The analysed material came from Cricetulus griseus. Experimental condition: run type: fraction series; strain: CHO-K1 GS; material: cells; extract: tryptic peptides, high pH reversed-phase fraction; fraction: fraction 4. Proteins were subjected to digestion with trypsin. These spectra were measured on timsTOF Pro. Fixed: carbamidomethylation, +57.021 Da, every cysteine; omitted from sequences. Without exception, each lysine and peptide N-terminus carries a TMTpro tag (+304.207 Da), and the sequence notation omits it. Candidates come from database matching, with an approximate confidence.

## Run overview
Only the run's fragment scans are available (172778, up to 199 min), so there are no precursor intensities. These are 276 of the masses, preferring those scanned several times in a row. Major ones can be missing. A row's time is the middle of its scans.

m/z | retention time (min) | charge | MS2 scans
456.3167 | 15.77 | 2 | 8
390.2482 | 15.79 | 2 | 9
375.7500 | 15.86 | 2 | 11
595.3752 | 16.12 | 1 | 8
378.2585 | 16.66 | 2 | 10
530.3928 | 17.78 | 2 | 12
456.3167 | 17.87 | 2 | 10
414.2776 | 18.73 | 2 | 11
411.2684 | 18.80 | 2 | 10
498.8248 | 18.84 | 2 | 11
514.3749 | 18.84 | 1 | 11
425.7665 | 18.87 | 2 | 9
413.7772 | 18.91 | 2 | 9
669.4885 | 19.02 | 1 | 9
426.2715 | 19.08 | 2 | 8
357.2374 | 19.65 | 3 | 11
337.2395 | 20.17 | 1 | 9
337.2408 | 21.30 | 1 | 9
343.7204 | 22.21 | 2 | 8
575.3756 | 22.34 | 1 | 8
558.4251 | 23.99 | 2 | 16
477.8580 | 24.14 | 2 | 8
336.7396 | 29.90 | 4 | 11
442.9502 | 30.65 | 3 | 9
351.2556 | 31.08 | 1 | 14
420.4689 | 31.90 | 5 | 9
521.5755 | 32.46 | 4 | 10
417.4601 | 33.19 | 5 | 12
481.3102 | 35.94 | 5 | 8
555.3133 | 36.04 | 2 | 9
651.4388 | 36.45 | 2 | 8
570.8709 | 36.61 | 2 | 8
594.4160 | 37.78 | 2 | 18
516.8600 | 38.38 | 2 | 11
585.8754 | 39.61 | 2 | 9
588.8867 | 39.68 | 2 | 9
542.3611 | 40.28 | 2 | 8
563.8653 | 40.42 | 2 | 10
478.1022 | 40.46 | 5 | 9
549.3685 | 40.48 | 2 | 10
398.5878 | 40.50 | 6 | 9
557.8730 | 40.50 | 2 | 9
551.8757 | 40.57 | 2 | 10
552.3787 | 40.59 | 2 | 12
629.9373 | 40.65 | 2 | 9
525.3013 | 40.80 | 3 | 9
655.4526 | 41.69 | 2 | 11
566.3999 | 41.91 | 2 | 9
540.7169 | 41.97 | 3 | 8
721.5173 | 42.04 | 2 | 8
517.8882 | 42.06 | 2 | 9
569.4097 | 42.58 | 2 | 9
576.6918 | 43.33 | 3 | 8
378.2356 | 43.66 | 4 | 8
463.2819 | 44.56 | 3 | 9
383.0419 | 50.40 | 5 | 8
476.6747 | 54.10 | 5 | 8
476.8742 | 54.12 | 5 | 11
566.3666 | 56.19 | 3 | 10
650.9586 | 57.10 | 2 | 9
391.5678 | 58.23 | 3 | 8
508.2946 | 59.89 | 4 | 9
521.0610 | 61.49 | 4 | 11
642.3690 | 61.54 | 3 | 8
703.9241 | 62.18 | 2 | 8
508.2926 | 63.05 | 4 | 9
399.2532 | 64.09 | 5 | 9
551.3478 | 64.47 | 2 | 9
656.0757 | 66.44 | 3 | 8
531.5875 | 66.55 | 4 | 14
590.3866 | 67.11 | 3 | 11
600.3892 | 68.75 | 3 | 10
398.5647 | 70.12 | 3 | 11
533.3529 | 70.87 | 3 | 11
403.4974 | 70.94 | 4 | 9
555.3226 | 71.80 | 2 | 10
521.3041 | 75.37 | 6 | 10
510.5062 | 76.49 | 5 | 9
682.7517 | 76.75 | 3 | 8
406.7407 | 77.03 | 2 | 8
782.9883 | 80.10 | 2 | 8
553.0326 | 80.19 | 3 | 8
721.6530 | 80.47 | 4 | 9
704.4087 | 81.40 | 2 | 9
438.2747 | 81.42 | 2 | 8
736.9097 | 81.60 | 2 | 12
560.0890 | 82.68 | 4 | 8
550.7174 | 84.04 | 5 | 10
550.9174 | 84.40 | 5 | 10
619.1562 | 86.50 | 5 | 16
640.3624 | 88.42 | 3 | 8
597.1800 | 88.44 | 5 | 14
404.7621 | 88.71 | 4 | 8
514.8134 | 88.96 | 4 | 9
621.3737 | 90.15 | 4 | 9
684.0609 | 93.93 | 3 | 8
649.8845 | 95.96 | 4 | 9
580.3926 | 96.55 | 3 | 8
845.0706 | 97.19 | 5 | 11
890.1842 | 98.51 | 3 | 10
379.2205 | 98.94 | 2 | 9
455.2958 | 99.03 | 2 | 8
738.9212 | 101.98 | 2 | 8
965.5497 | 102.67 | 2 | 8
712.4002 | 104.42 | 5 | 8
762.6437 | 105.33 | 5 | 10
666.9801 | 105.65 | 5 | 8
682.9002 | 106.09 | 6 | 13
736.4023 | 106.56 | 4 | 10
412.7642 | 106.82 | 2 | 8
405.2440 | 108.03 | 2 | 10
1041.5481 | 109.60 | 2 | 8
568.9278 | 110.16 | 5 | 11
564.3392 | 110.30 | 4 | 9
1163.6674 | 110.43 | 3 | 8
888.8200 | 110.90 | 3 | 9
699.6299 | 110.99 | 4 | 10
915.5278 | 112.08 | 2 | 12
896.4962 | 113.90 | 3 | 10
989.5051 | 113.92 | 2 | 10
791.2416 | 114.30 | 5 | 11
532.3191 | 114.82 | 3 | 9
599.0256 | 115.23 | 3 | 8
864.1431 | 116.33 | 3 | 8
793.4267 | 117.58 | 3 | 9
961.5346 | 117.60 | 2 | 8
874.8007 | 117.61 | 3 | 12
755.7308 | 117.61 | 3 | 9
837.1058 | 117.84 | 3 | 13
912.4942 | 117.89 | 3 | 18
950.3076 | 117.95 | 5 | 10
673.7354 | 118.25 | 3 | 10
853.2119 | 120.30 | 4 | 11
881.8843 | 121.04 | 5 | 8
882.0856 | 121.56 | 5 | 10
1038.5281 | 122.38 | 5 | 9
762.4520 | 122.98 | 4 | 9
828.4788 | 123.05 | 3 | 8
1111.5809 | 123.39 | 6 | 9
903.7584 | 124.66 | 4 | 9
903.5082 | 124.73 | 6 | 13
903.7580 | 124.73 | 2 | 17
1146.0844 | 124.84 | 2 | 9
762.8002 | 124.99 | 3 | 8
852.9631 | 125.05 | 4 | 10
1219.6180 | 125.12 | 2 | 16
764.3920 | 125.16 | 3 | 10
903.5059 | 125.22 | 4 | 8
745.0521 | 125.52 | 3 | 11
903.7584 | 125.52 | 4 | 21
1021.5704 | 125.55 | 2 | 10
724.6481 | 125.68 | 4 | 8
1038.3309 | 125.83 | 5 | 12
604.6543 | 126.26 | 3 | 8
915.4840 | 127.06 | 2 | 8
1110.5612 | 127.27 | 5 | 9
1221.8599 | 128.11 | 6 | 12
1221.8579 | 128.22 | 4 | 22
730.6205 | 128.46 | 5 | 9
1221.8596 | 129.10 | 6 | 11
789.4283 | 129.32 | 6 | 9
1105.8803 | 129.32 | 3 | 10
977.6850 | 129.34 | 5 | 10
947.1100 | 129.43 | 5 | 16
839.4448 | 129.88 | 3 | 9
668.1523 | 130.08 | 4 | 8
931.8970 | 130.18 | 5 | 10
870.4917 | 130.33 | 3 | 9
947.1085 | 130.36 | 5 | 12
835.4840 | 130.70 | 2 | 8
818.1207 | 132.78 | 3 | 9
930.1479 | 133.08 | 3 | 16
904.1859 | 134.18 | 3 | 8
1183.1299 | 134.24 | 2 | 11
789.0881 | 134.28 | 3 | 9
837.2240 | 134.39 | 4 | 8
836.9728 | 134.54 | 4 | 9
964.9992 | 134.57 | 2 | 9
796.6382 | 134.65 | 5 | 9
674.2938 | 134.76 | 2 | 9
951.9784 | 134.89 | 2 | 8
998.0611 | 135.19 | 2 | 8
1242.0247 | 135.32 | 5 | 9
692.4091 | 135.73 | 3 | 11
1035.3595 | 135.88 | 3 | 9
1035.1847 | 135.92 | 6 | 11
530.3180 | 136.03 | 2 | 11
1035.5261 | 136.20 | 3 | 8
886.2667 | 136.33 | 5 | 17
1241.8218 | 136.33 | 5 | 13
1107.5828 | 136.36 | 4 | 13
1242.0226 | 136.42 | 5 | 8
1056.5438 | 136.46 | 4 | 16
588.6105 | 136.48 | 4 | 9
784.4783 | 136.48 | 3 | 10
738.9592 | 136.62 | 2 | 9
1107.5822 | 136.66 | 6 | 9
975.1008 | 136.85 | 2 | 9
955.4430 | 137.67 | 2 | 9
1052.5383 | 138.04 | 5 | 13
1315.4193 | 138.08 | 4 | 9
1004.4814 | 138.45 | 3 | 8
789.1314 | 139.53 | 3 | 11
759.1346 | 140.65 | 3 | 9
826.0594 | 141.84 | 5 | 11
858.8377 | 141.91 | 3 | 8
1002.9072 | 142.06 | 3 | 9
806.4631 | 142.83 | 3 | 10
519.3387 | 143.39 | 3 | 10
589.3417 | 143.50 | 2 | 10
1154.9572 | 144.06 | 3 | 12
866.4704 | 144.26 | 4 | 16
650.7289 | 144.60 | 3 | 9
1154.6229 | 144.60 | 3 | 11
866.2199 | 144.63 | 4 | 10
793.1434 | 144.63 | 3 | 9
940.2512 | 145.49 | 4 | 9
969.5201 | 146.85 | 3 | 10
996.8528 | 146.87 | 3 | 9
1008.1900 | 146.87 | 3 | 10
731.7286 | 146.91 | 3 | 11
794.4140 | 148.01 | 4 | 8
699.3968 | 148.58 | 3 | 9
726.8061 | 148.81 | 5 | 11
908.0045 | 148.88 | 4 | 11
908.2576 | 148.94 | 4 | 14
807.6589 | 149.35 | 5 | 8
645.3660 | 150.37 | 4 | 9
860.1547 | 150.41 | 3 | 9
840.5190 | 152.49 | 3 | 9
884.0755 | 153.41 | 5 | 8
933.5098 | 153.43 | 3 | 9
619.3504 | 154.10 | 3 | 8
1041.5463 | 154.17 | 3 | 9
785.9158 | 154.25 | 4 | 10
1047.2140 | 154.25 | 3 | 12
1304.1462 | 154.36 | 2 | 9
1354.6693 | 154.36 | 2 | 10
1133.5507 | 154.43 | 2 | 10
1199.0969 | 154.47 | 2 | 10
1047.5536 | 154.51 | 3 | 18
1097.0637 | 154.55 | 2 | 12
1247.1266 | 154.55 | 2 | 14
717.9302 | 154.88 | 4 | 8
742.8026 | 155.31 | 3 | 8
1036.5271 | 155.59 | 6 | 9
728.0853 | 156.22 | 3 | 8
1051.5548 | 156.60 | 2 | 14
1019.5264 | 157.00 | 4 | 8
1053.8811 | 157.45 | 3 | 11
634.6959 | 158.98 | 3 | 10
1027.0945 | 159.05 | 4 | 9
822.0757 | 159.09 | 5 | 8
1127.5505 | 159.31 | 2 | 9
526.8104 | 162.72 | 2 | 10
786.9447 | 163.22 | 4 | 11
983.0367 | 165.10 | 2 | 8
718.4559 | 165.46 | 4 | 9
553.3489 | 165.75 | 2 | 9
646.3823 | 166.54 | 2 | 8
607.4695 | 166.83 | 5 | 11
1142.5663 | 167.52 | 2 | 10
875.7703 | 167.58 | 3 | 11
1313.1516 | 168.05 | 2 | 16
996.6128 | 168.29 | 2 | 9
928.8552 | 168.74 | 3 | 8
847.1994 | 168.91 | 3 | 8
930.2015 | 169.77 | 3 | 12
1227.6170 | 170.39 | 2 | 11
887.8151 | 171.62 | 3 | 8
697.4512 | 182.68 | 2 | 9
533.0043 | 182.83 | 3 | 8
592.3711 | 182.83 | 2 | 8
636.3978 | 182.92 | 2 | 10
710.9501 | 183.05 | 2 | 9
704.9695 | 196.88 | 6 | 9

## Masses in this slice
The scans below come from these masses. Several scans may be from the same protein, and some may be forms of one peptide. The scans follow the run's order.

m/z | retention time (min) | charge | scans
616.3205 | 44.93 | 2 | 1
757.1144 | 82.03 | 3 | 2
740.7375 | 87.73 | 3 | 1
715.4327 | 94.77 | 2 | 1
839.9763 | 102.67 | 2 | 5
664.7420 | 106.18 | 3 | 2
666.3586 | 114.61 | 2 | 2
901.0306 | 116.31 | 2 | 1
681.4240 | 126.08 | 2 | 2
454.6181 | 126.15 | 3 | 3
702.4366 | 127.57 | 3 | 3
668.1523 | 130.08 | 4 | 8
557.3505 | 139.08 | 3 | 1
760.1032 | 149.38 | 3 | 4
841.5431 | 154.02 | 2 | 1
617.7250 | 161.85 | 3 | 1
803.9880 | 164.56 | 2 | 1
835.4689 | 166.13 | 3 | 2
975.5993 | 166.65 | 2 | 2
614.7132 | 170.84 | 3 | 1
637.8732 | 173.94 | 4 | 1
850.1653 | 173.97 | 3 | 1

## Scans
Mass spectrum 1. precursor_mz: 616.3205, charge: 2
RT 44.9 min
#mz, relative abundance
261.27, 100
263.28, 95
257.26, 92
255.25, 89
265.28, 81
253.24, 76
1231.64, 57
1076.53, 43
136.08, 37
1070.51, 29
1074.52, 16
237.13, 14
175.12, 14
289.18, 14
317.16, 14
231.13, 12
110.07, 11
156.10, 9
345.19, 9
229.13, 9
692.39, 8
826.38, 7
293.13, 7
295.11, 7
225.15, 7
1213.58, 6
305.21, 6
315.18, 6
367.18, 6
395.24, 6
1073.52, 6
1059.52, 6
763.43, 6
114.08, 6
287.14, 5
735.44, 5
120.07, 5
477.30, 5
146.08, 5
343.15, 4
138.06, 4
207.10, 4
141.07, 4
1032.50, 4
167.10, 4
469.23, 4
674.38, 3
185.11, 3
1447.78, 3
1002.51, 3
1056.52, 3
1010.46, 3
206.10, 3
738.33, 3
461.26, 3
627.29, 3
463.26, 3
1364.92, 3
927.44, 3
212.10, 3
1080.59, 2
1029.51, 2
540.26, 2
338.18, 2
Best match: TAQSAMYR
Estimated probability: 90%
Source protein: Annexin (Anxa6, A0A8C2LS71)
Annotation: 1231.64 is precursor, 136.08 is Imm-Y, 175.12 is y1, 692.39 is b4, 826.38 is y7, 305.21 is whole tag, 763.43 is b5, 477.30 is b2, 469.23 is y3, 674.38 is b4-H2O, 738.33 is y6-NH3, 627.29 is y5, 540.26 is y4, 338.18 is y2

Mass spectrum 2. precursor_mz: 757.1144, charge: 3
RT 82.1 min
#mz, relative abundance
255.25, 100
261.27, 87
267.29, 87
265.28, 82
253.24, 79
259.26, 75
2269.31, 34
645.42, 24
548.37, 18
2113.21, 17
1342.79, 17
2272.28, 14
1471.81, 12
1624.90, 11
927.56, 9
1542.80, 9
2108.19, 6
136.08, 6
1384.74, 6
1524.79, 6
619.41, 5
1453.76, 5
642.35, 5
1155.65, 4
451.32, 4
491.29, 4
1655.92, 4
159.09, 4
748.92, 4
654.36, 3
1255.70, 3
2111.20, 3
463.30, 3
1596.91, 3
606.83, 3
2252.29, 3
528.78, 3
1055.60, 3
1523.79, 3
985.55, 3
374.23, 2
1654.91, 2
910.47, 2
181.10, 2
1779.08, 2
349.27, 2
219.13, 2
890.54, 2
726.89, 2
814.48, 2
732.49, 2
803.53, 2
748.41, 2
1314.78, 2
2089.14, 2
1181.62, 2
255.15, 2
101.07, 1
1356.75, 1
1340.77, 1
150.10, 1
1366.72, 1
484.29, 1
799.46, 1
Best match: WYQQKPGQPPK
Estimated probability: 90%
Annotation: 2269.31 is precursor, 645.42 is y3, 548.37 is y2, 1342.79 is b5, 1624.90 is b8, 927.56 is y6, 136.08 is Imm-Y, 451.32 is y1, 491.29 is b1, 159.09 is Imm-W, 748.92 is b7^2, 463.30 is a1, 1596.91 is a8, 910.47 is b4, 1314.78 is a5

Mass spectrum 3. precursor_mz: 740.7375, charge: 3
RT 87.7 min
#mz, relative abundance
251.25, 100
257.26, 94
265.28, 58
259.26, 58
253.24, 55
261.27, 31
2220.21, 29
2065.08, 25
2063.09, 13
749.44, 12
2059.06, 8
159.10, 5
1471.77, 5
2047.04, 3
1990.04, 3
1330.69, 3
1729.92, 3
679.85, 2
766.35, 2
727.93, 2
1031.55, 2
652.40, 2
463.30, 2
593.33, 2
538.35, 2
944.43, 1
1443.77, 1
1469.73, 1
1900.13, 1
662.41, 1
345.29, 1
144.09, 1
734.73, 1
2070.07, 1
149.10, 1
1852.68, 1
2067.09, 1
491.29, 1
Best match: WCDCKLPNSK
Estimated probability: 90%
Source protein: TAR DNA-binding protein 43 (Tardbp, A0A8C2LUF5)
Annotation: 2220.21 is precursor, 749.44 is y4, 1471.77 is b6, 1729.92 is y9, 679.85 is b5^2, 766.35 is b3, 727.93 is y7^2, 652.40 is y3, 463.30 is a1, 538.35 is y2, 1443.77 is a6, 734.73 is precursor-H2O^3, 491.29 is b1

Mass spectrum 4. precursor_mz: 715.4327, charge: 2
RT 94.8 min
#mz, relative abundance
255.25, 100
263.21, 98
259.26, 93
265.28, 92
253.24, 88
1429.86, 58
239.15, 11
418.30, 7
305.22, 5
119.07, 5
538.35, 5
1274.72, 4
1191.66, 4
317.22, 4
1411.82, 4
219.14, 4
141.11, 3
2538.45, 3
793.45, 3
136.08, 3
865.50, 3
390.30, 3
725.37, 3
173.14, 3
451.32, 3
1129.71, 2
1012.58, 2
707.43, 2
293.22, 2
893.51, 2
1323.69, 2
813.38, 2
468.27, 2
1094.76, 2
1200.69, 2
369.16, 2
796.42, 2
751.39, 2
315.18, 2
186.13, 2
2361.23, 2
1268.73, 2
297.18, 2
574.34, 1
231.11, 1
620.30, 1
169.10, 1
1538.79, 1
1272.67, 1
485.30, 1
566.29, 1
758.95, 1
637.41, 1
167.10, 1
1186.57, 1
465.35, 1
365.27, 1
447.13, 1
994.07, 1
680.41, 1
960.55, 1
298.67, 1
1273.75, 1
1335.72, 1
Best match: IFNNVSK
Estimated probability: 70%
Source protein: Protein furry homolog-like isoform X10 (Fryl, A0A9J7EYM0), if the peptide is right
Annotation: 1429.86 is precursor, 418.30 is b1, 305.22 is whole tag, 538.35 is y2, 793.45 is b4, 865.50 is y5, 390.30 is a1, 451.32 is y1, 1012.58 is y6, 637.41 is y3

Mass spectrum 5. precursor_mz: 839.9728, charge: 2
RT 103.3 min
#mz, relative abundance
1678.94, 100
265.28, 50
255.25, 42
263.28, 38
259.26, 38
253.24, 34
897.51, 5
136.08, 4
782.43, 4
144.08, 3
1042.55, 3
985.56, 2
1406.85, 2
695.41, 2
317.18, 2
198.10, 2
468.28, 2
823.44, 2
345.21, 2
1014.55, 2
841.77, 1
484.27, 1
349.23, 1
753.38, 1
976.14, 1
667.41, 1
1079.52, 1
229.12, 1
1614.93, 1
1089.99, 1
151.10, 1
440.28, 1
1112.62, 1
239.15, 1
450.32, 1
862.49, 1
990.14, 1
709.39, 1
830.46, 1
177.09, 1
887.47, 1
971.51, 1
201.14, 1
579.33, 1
Best match: YVQSPYWK
Estimated probability: 90%
Source protein: Protein furry homolog-like isoform X10 (Fryl, A0A9J7EYM0)
Annotation: 1678.94 is precursor, 897.51 is y4, 136.08 is Imm-Y, 782.43 is b4, 1042.55 is b6, 695.41 is b3, 468.28 is b1, 1014.55 is a6, 484.27 is y5-NH3^2, 667.41 is a3, 440.28 is a1

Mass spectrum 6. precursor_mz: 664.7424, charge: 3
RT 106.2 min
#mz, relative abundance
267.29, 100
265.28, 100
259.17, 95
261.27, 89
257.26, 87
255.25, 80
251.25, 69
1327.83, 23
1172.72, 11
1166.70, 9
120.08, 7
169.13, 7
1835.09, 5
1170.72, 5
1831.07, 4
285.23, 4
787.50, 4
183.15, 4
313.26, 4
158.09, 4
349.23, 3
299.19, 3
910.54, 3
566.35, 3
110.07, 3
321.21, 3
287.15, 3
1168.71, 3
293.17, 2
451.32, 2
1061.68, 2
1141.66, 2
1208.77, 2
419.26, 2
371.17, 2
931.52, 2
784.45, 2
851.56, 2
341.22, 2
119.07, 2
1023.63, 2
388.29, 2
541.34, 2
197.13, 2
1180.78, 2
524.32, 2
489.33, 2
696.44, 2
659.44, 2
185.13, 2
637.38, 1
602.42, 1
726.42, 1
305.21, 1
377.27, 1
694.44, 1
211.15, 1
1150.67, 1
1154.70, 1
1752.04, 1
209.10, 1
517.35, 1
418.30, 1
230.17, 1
Best match: NKPLFFADK
Estimated probability: 90%
Source protein: Annexin (Anxa6, A0A8C2LS71)
Annotation: 120.08 is Imm-F, 787.50 is y8^2, 566.35 is y2, 451.32 is y1, 1061.68 is b4, 1141.66 is y7, 1208.77 is b5, 419.26 is b1, 931.52 is y5, 784.45 is y4, 851.56 is b2, 1180.78 is a5, 637.38 is y3, 305.21 is whole tag

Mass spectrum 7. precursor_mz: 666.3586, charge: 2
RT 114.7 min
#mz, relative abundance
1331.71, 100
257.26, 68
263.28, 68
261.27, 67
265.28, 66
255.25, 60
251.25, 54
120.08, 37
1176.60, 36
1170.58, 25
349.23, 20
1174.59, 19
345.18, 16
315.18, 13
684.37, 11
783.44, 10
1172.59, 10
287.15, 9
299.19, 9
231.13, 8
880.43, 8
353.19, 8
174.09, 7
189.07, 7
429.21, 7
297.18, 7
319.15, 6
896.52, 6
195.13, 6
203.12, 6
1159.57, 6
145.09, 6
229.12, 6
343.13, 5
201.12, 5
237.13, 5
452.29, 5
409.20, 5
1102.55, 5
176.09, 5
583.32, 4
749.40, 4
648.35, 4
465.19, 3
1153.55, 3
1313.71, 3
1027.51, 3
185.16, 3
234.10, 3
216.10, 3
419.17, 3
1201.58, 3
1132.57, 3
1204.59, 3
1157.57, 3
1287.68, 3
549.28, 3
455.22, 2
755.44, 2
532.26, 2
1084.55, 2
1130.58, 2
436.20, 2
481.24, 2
Best match: FMTVLCTR
Estimated probability: 90%
Source protein: Annexin (Anxa6, A0A8C2LS71)
Annotation: 1331.71 is precursor, 120.08 is Imm-F, 684.37 is b3, 783.44 is b4, 880.43 is y7, 896.52 is b5, 452.29 is b1, 583.32 is b2, 749.40 is y6, 648.35 is y5, 419.17 is y3-NH3, 549.28 is y4, 755.44 is a4, 532.26 is y4-NH3, 436.20 is y3

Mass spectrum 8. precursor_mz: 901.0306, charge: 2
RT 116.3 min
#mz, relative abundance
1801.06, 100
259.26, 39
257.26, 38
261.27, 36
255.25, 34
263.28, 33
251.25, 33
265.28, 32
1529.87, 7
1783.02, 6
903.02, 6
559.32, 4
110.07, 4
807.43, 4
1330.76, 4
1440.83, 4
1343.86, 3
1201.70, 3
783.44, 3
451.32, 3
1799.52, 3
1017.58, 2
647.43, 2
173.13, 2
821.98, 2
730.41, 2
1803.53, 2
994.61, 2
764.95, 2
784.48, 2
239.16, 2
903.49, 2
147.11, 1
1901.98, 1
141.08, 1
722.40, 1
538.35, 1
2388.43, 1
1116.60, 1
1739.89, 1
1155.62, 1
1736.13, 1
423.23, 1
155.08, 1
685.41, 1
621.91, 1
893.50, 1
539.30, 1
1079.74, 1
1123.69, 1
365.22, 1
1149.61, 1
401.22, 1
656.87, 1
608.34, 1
Best match: ATMAQPLVFSK
Estimated probability: 90%
Source protein: KN motif and ankyrin repeat domain-containing protein 1 isoform X1 (Kank1, A0A8C2MR27)
Annotation: 807.43 is b5, 451.32 is y1, 1017.58 is b7, 994.61 is y6, 784.48 is y4, 538.35 is y2, 685.41 is y3, 608.34 is b3

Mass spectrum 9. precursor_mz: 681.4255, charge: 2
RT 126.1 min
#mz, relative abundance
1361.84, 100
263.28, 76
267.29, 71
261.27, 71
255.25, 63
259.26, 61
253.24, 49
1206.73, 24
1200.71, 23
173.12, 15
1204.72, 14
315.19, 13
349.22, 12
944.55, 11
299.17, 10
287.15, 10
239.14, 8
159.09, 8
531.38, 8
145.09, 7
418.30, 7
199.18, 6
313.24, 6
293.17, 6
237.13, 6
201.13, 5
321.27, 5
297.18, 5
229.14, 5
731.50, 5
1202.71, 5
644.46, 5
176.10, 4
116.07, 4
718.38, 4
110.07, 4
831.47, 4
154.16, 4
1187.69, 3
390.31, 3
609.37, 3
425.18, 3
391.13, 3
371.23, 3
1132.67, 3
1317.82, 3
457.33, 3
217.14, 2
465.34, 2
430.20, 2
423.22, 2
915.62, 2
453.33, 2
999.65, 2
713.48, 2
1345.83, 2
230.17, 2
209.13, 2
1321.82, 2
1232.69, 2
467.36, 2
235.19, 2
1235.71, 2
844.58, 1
Best match: ILISLATGNR
Estimated probability: 90%
Source protein: Annexin (Anxa6, A0A8C2LS71)
Annotation: 1361.84 is precursor, 944.55 is y9, 531.38 is b2, 418.30 is b1, 731.50 is b4, 644.46 is b3, 718.38 is y7, 831.47 is y8, 390.31 is a1, 430.20 is y4-NH3, 915.62 is b6, 713.48 is b4-H2O, 844.58 is b5

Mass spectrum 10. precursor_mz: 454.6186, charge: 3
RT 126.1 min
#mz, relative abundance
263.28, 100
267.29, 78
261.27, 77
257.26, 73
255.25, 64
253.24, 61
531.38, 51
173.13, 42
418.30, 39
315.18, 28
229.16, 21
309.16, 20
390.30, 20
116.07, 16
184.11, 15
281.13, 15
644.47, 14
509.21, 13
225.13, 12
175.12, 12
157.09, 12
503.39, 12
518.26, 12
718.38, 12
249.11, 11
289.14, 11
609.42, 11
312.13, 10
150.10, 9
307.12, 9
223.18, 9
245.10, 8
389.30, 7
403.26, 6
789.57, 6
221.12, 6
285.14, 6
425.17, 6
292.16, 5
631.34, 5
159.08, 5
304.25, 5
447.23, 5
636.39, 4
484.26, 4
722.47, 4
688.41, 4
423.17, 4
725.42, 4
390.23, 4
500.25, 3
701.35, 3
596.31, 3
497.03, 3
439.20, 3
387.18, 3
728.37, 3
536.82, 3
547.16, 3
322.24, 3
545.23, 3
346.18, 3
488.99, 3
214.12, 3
The same neutral mass as scan 9, in a different charge state and at about the same time. Shared peaks include that scan's b1, b2, b3 and y7.
Best match: ILISLATGNR
Estimated probability: 99%
Source protein: Annexin (Anxa6, A0A8C2LS71)
Annotation: 531.38 is b2, 418.30 is b1, 390.30 is a1, 644.47 is b3, 175.12 is y1, 503.39 is a2, 518.26 is y5, 718.38 is y7, 631.34 is y6, 447.23 is y4, 500.25 is y5-H2O, 701.35 is y7-NH3, 346.18 is y3

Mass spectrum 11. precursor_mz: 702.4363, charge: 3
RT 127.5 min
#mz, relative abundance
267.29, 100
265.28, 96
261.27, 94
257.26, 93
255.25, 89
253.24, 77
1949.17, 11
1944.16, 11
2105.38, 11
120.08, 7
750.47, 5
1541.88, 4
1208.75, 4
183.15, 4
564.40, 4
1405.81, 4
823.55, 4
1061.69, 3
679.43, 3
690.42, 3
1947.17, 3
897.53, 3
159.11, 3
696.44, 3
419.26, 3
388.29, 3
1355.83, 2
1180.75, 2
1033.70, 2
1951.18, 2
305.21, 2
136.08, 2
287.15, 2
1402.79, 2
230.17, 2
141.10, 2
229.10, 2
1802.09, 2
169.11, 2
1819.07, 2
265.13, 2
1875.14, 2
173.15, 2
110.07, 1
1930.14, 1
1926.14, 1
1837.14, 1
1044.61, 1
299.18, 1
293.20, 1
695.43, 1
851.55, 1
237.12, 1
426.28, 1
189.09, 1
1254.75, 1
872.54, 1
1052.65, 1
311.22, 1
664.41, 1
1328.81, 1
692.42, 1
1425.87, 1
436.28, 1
Compared with scan 6, this peptide measures about 113.08 Da heavier. Shared peaks include scan 6's b1, b2, b4 and b5. Moved by the same mass: scan 6's y1 to 564.40 (y2 here), y2 to 679.43 (y3 here), y3 to 750.47 (y4 here), y4 to 897.53 (y5 here), y5 to 1044.61 (y6 here).
Best match: NKPLFFADKL
Estimated probability: 90%
Source protein: Annexin (Anxa6, A0A8C2LS71)
Annotation: 120.08 is Imm-F, 750.47 is y4, 1541.88 is b8, 1208.75 is b5, 564.40 is y2, 823.55 is a2, 1061.69 is b4, 679.43 is y3, 897.53 is y5, 696.44 is precursor-H2O^3, 419.26 is b1, 1355.83 is b6, 1033.70 is a4, 305.21 is whole tag, 1044.61 is y6, 851.55 is b2, 426.28 is b2^2, 1254.75 is y8

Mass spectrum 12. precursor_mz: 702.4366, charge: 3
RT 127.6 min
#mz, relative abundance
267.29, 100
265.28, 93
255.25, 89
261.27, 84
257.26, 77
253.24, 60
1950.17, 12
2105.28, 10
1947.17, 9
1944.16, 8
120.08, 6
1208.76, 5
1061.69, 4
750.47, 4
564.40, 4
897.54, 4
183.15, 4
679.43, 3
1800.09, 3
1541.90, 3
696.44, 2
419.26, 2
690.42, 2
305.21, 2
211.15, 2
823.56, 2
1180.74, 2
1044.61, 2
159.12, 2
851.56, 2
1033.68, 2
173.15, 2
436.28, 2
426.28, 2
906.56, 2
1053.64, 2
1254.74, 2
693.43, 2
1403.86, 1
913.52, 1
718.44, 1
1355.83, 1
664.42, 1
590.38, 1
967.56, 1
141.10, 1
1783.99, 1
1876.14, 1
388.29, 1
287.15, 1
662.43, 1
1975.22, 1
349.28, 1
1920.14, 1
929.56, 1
Same precursor as scan 11 and at about the same time. Recurring here: scan 11's b6, b8, y2, y3, y4, y5, y6 and y8.
Best match: NKPLFFADKL
Estimated probability: 90%
Source protein: Annexin (Anxa6, A0A8C2LS71)
Annotation: 2105.28 is precursor, 120.08 is Imm-F, 1208.76 is b5, 1061.69 is b4, 750.47 is y4, 564.40 is y2, 897.54 is y5, 679.43 is y3, 1541.90 is b8, 696.44 is precursor-H2O^3, 419.26 is b1, 305.21 is whole tag, 823.56 is a2, 1044.61 is y6, 851.56 is b2, 426.28 is b2^2, 1254.74 is y8, 1355.83 is b6

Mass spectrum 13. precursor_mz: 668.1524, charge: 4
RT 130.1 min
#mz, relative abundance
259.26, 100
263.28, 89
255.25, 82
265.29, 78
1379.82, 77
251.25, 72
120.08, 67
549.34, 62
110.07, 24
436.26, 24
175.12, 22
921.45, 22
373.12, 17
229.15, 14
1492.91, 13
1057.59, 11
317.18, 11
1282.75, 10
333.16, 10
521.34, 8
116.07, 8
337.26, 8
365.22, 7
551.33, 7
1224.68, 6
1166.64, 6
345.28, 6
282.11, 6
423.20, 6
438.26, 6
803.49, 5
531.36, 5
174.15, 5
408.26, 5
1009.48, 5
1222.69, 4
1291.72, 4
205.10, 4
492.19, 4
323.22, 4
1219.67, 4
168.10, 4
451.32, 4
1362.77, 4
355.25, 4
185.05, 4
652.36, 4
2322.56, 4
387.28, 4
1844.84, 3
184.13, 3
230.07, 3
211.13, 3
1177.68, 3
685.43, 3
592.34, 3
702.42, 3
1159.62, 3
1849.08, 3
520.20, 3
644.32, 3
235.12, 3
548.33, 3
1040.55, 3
Best match: no peptide assigned

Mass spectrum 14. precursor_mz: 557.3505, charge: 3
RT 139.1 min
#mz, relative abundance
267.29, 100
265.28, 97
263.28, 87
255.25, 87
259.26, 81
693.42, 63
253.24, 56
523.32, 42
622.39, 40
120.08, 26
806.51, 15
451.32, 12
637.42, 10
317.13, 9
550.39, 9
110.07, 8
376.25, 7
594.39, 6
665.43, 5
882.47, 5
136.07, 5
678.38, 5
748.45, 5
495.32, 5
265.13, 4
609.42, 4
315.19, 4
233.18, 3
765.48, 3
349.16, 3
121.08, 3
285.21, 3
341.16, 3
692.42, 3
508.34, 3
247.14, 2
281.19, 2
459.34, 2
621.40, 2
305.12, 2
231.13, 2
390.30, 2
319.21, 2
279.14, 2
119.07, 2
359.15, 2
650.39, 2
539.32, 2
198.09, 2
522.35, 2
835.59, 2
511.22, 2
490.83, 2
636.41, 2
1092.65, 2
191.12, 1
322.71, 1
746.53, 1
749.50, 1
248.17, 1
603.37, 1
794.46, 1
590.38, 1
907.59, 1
Best match: AFVAIVQSVK
Estimated probability: 99%
Source protein: Annexin (Anxa6, A0A8C2LS71)
Annotation: 693.42 is b4, 523.32 is b2, 622.39 is b3, 120.08 is Imm-F, 806.51 is b5, 451.32 is y1, 637.42 is y3, 550.39 is y2, 376.25 is b1, 594.39 is a3, 665.43 is a4, 748.45 is y4-NH3, 495.32 is a2, 765.48 is y4, 319.21 is y3^2

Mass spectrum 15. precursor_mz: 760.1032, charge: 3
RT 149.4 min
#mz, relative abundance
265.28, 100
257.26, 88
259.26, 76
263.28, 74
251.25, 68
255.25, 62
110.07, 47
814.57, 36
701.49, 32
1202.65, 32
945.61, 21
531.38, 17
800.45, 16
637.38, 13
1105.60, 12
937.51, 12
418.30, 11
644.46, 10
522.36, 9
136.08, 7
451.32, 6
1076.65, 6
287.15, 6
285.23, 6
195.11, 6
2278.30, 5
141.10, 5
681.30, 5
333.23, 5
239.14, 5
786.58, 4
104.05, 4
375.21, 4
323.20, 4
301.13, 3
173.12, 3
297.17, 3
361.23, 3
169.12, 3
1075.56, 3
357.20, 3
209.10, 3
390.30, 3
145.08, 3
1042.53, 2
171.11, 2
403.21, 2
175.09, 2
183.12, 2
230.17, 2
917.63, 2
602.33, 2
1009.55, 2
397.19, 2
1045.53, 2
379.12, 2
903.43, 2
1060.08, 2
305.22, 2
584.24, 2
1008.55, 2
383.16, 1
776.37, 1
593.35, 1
Best match: LILGLMMPPAHYDAK
Estimated probability: 99%
Source protein: Annexin (Anxa6, A0A8C2LS71)
Annotation: 110.07 is Imm-H, 814.57 is b5, 701.49 is b4, 1202.65 is y8, 945.61 is b6, 531.38 is b2, 800.45 is y4, 637.38 is y3, 1105.60 is y7, 937.51 is y5, 418.30 is b1, 644.46 is b3, 522.36 is y2, 451.32 is y1, 1076.65 is b7, 2278.30 is precursor, 681.30 is PPAHYD internal, 786.58 is a5, 104.05 is Imm-M, 390.30 is a1, 403.21 is PPAH internal, 1009.55 is y6+i, 397.19 is MPPA internal, 584.24 is PAHYD internal, 1008.55 is y6

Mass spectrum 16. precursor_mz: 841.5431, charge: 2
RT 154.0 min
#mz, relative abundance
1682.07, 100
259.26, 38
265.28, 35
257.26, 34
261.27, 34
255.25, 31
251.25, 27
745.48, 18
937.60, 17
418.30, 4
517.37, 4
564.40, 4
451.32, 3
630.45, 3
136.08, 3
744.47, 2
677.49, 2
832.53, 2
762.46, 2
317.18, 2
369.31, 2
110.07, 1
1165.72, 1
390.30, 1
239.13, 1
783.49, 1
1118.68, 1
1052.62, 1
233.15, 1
Best match: LVLDPYLLK
Estimated probability: 99%
Source protein: Small ribosomal subunit protein uS17m (Mrps17, G3I2M4)
Annotation: 1682.07 is precursor, 745.48 is b4, 937.60 is y5, 418.30 is b1, 517.37 is b2, 564.40 is y2, 451.32 is y1, 630.45 is b3, 136.08 is Imm-Y, 677.49 is y3, 832.53 is precursor-H2O^2, 1165.72 is y7, 390.30 is a1, 1118.68 is b7, 1052.62 is y6

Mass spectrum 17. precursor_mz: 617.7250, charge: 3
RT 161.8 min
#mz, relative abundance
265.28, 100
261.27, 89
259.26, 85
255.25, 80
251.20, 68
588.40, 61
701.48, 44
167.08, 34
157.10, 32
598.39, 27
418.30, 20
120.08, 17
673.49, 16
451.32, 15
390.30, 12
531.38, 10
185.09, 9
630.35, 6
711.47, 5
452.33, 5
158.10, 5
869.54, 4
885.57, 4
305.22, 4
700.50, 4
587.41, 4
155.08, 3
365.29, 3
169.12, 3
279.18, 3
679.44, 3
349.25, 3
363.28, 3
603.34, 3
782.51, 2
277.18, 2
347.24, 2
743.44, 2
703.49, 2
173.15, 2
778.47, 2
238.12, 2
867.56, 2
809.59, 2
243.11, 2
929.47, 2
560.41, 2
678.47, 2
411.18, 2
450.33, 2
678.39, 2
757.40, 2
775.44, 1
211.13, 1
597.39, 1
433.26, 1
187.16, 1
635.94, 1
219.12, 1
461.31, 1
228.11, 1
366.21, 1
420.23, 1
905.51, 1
Best match: IIGIPSPSALFK
Estimated probability: 99%
Source protein: Protein furry homolog-like isoform X10 (Fryl, A0A9J7EYM0)
Annotation: 588.40 is b3, 701.48 is b4, 598.39 is y2, 418.30 is b1, 120.08 is Imm-F, 673.49 is a4, 451.32 is y1, 390.30 is a1, 531.38 is b2, 711.47 is y3, 869.54 is y5, 885.57 is b6, 305.22 is whole tag, 782.51 is y4, 867.56 is b6-H2O, 560.41 is a3

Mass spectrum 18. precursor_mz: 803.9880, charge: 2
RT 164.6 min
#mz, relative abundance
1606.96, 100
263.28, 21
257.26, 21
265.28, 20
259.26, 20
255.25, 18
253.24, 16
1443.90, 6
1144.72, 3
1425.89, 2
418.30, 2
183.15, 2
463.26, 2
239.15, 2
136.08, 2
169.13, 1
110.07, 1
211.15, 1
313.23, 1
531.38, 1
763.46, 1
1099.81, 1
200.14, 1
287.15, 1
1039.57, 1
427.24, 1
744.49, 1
Best match: LIVNLMRPLAY
Estimated probability: 80%
Source protein: Annexin (Anxa6, A0A8C2LS71), if the peptide is right
Annotation: 1606.96 is precursor, 1144.72 is b7, 1425.89 is b10, 418.30 is b1, 136.08 is Imm-Y, 531.38 is b2, 744.49 is b4

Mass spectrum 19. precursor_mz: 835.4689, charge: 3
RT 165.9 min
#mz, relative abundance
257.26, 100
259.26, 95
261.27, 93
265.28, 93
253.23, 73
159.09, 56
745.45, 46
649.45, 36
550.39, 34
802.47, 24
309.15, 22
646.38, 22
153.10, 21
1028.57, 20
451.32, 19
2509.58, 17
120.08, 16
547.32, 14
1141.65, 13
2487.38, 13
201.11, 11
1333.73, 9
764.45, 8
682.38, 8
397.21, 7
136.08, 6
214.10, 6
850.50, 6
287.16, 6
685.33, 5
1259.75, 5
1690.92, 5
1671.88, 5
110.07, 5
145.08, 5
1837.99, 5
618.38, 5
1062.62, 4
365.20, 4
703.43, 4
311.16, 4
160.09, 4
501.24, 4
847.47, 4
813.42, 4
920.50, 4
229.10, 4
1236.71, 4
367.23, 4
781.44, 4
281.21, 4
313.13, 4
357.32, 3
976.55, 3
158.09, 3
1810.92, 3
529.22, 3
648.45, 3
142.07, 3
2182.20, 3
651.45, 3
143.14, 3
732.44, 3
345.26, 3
Best match: NQVVGPELPMNWWVVK
Estimated probability: 99%
Source protein: KN motif and ankyrin repeat domain-containing protein 1 isoform X1 (Kank1, A0A8C2MR27)
Annotation: 159.09 is Imm-W, 745.45 is b4, 649.45 is y3, 550.39 is y2, 802.47 is b5, 646.38 is b3, 1028.57 is b7, 451.32 is y1, 547.32 is b2, 1141.65 is b8, 682.38 is y8^2, 397.21 is GPEL internal, 618.38 is a3, 529.22 is PMNW internal

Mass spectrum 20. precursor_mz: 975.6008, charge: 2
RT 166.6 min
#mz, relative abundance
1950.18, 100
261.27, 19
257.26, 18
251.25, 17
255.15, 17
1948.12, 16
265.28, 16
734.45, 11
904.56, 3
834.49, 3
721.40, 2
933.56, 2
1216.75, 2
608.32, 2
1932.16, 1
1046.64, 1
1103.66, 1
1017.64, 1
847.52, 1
Best match: TSDLIVLGLPWK
Estimated probability: 90%
Source protein: TAR DNA-binding protein 43 (Tardbp, A0A8C2LUF5)
Annotation: 1950.18 is precursor, 734.45 is y3, 904.56 is y5, 834.49 is b5, 721.40 is b4, 933.56 is b6, 1216.75 is b9, 608.32 is b3, 1046.64 is b7, 1103.66 is b8, 1017.64 is y6, 847.52 is y4

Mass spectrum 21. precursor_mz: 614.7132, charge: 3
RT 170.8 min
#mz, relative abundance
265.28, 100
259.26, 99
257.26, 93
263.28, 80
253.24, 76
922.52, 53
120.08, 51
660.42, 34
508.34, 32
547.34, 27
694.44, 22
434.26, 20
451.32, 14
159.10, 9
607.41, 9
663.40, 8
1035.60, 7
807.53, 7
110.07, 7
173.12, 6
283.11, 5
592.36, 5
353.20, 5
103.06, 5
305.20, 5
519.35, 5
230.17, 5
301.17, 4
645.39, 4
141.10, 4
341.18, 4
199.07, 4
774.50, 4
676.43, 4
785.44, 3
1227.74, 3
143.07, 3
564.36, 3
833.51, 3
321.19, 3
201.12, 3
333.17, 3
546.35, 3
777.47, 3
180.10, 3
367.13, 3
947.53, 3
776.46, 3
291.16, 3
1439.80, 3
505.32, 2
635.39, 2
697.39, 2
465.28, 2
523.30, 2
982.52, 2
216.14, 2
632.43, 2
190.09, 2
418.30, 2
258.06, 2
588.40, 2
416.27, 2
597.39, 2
Best match: EIIFDLLSVGK
Estimated probability: 99%
Source protein: Protein furry homolog-like isoform X10 (Fryl, A0A9J7EYM0)
Annotation: 922.52 is b5, 120.08 is Imm-F, 660.42 is b3, 508.34 is y2, 547.34 is b2, 694.44 is y4, 434.26 is b1, 451.32 is y1, 607.41 is y3, 1035.60 is b6, 807.53 is y5, 519.35 is a2, 676.43 is y4-H2O, 632.43 is a3

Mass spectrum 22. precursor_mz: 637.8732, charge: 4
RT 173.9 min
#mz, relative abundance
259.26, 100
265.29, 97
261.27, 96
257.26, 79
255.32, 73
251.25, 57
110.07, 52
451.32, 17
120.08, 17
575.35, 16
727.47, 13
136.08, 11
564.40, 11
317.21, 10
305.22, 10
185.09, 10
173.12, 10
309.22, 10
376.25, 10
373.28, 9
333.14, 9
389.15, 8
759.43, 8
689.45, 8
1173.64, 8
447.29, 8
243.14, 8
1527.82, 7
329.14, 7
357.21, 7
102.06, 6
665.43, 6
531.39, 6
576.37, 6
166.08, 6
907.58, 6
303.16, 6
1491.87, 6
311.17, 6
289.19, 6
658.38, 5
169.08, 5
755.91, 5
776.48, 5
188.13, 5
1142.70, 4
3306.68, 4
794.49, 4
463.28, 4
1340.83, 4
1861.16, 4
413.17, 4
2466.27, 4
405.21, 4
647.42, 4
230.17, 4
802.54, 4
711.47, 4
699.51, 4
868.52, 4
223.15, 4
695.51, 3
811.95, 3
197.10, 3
Best match: AAQTTIETAIHSLIETLK
Estimated probability: 90%
Source protein: Protein furry homolog-like isoform X10 (Fryl, A0A9J7EYM0)
Annotation: 110.07 is Imm-H, 451.32 is y1, 575.35 is b3, 564.40 is y2, 305.22 is whole tag, 376.25 is b1, 759.43 is b5-H2O, 1173.64 is b9-H2O, 447.29 is b2, 907.58 is y5, 658.38 is b4-H2O, 755.91 is b12-H2O^2, 776.48 is y4-H2O, 794.49 is y4

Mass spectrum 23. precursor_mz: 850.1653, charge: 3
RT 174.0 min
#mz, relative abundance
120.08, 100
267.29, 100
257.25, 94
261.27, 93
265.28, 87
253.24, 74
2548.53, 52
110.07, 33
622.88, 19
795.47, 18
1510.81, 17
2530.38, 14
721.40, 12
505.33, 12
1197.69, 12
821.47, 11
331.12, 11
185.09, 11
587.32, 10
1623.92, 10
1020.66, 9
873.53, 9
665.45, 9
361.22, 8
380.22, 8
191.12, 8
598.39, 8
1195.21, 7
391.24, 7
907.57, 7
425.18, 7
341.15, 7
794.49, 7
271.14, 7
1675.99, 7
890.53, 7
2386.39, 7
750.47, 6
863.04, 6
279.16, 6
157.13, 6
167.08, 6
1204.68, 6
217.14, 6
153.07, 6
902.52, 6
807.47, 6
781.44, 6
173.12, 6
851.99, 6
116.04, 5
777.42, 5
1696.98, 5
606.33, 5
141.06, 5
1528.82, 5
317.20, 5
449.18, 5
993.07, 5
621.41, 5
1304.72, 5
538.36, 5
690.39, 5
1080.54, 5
Best match: AAQTTIETAIHSLIETLK
Estimated probability: 90%
Source protein: Protein furry homolog-like isoform X10 (Fryl, A0A9J7EYM0)
Annotation: 110.07 is Imm-H, 622.88 is y8^2, 1510.81 is b12-H2O, 721.40 is b11^2, 821.47 is b13^2, 1623.92 is b13-H2O, 1020.66 is y6, 665.45 is y3, 907.57 is y5, 794.49 is y4, 890.53 is b6, 1528.82 is b12, 1304.72 is b10

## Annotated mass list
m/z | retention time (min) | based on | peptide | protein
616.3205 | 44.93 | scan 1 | TAQSAMYR | Anxa6
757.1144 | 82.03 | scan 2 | WYQQKPGQPPK | -
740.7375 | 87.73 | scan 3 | WCDCKLPNSK | Tardbp
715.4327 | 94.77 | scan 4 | IFNNVSK (uncertain) | Fryl, if the peptide is right
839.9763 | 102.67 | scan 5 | YVQSPYWK | Fryl
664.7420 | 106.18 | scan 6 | NKPLFFADK | Anxa6
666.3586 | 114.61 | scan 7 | FMTVLCTR | Anxa6
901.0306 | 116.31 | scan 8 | ATMAQPLVFSK | Kank1
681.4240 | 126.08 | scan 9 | ILISLATGNR | Anxa6
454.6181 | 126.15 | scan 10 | ILISLATGNR | Anxa6
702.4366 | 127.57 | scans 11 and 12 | NKPLFFADKL | Anxa6
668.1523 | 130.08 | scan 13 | no label | -
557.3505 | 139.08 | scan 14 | AFVAIVQSVK | Anxa6
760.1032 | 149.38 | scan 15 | LILGLMMPPAHYDAK | Anxa6
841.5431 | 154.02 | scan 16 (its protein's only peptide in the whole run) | LVLDPYLLK | Mrps17 (rests on one peptide)
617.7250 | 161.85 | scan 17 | IIGIPSPSALFK | Fryl
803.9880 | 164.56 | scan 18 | LIVNLMRPLAY (uncertain) | Anxa6, if the peptide is right
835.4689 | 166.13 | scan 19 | NQVVGPELPMNWWVVK | Kank1
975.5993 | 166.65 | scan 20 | TSDLIVLGLPWK | Tardbp
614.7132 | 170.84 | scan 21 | EIIFDLLSVGK | Fryl
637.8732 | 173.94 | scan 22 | AAQTTIETAIHSLIETLK | Fryl
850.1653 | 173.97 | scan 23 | AAQTTIETAIHSLIETLK | Fryl

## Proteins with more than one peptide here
- Scans 1, 6, 7, 9, 10, 11, 12, 14 and 15: 7 peptides of Annexin (Anxa6, A0A8C2LS71). These scans cover residues 4-11, 428-442, 500-509, 547-554 and 589-608 of its 673 residues. Scan 18 may belong here too.
- Scans 3 and 20: 2 peptides of TAR DNA-binding protein 43 (Tardbp, A0A8C2LUF5). These scans cover residues 103-114 and 172-181 of its 414 residues.
- Scans 5, 17, 21, 22 and 23: 4 peptides of Protein furry homolog-like isoform X10 (Fryl, A0A9J7EYM0). These scans cover residues 497-507, 985-996, 2310-2317 and 2972-2989 of its 3089 residues. Scan 4 may belong here too.
- Scans 8 and 19: 2 peptides of KN motif and ankyrin repeat domain-containing protein 1 isoform X1 (Kank1, A0A8C2MR27). These scans cover residues 509-519 and 562-577 of its 1360 residues.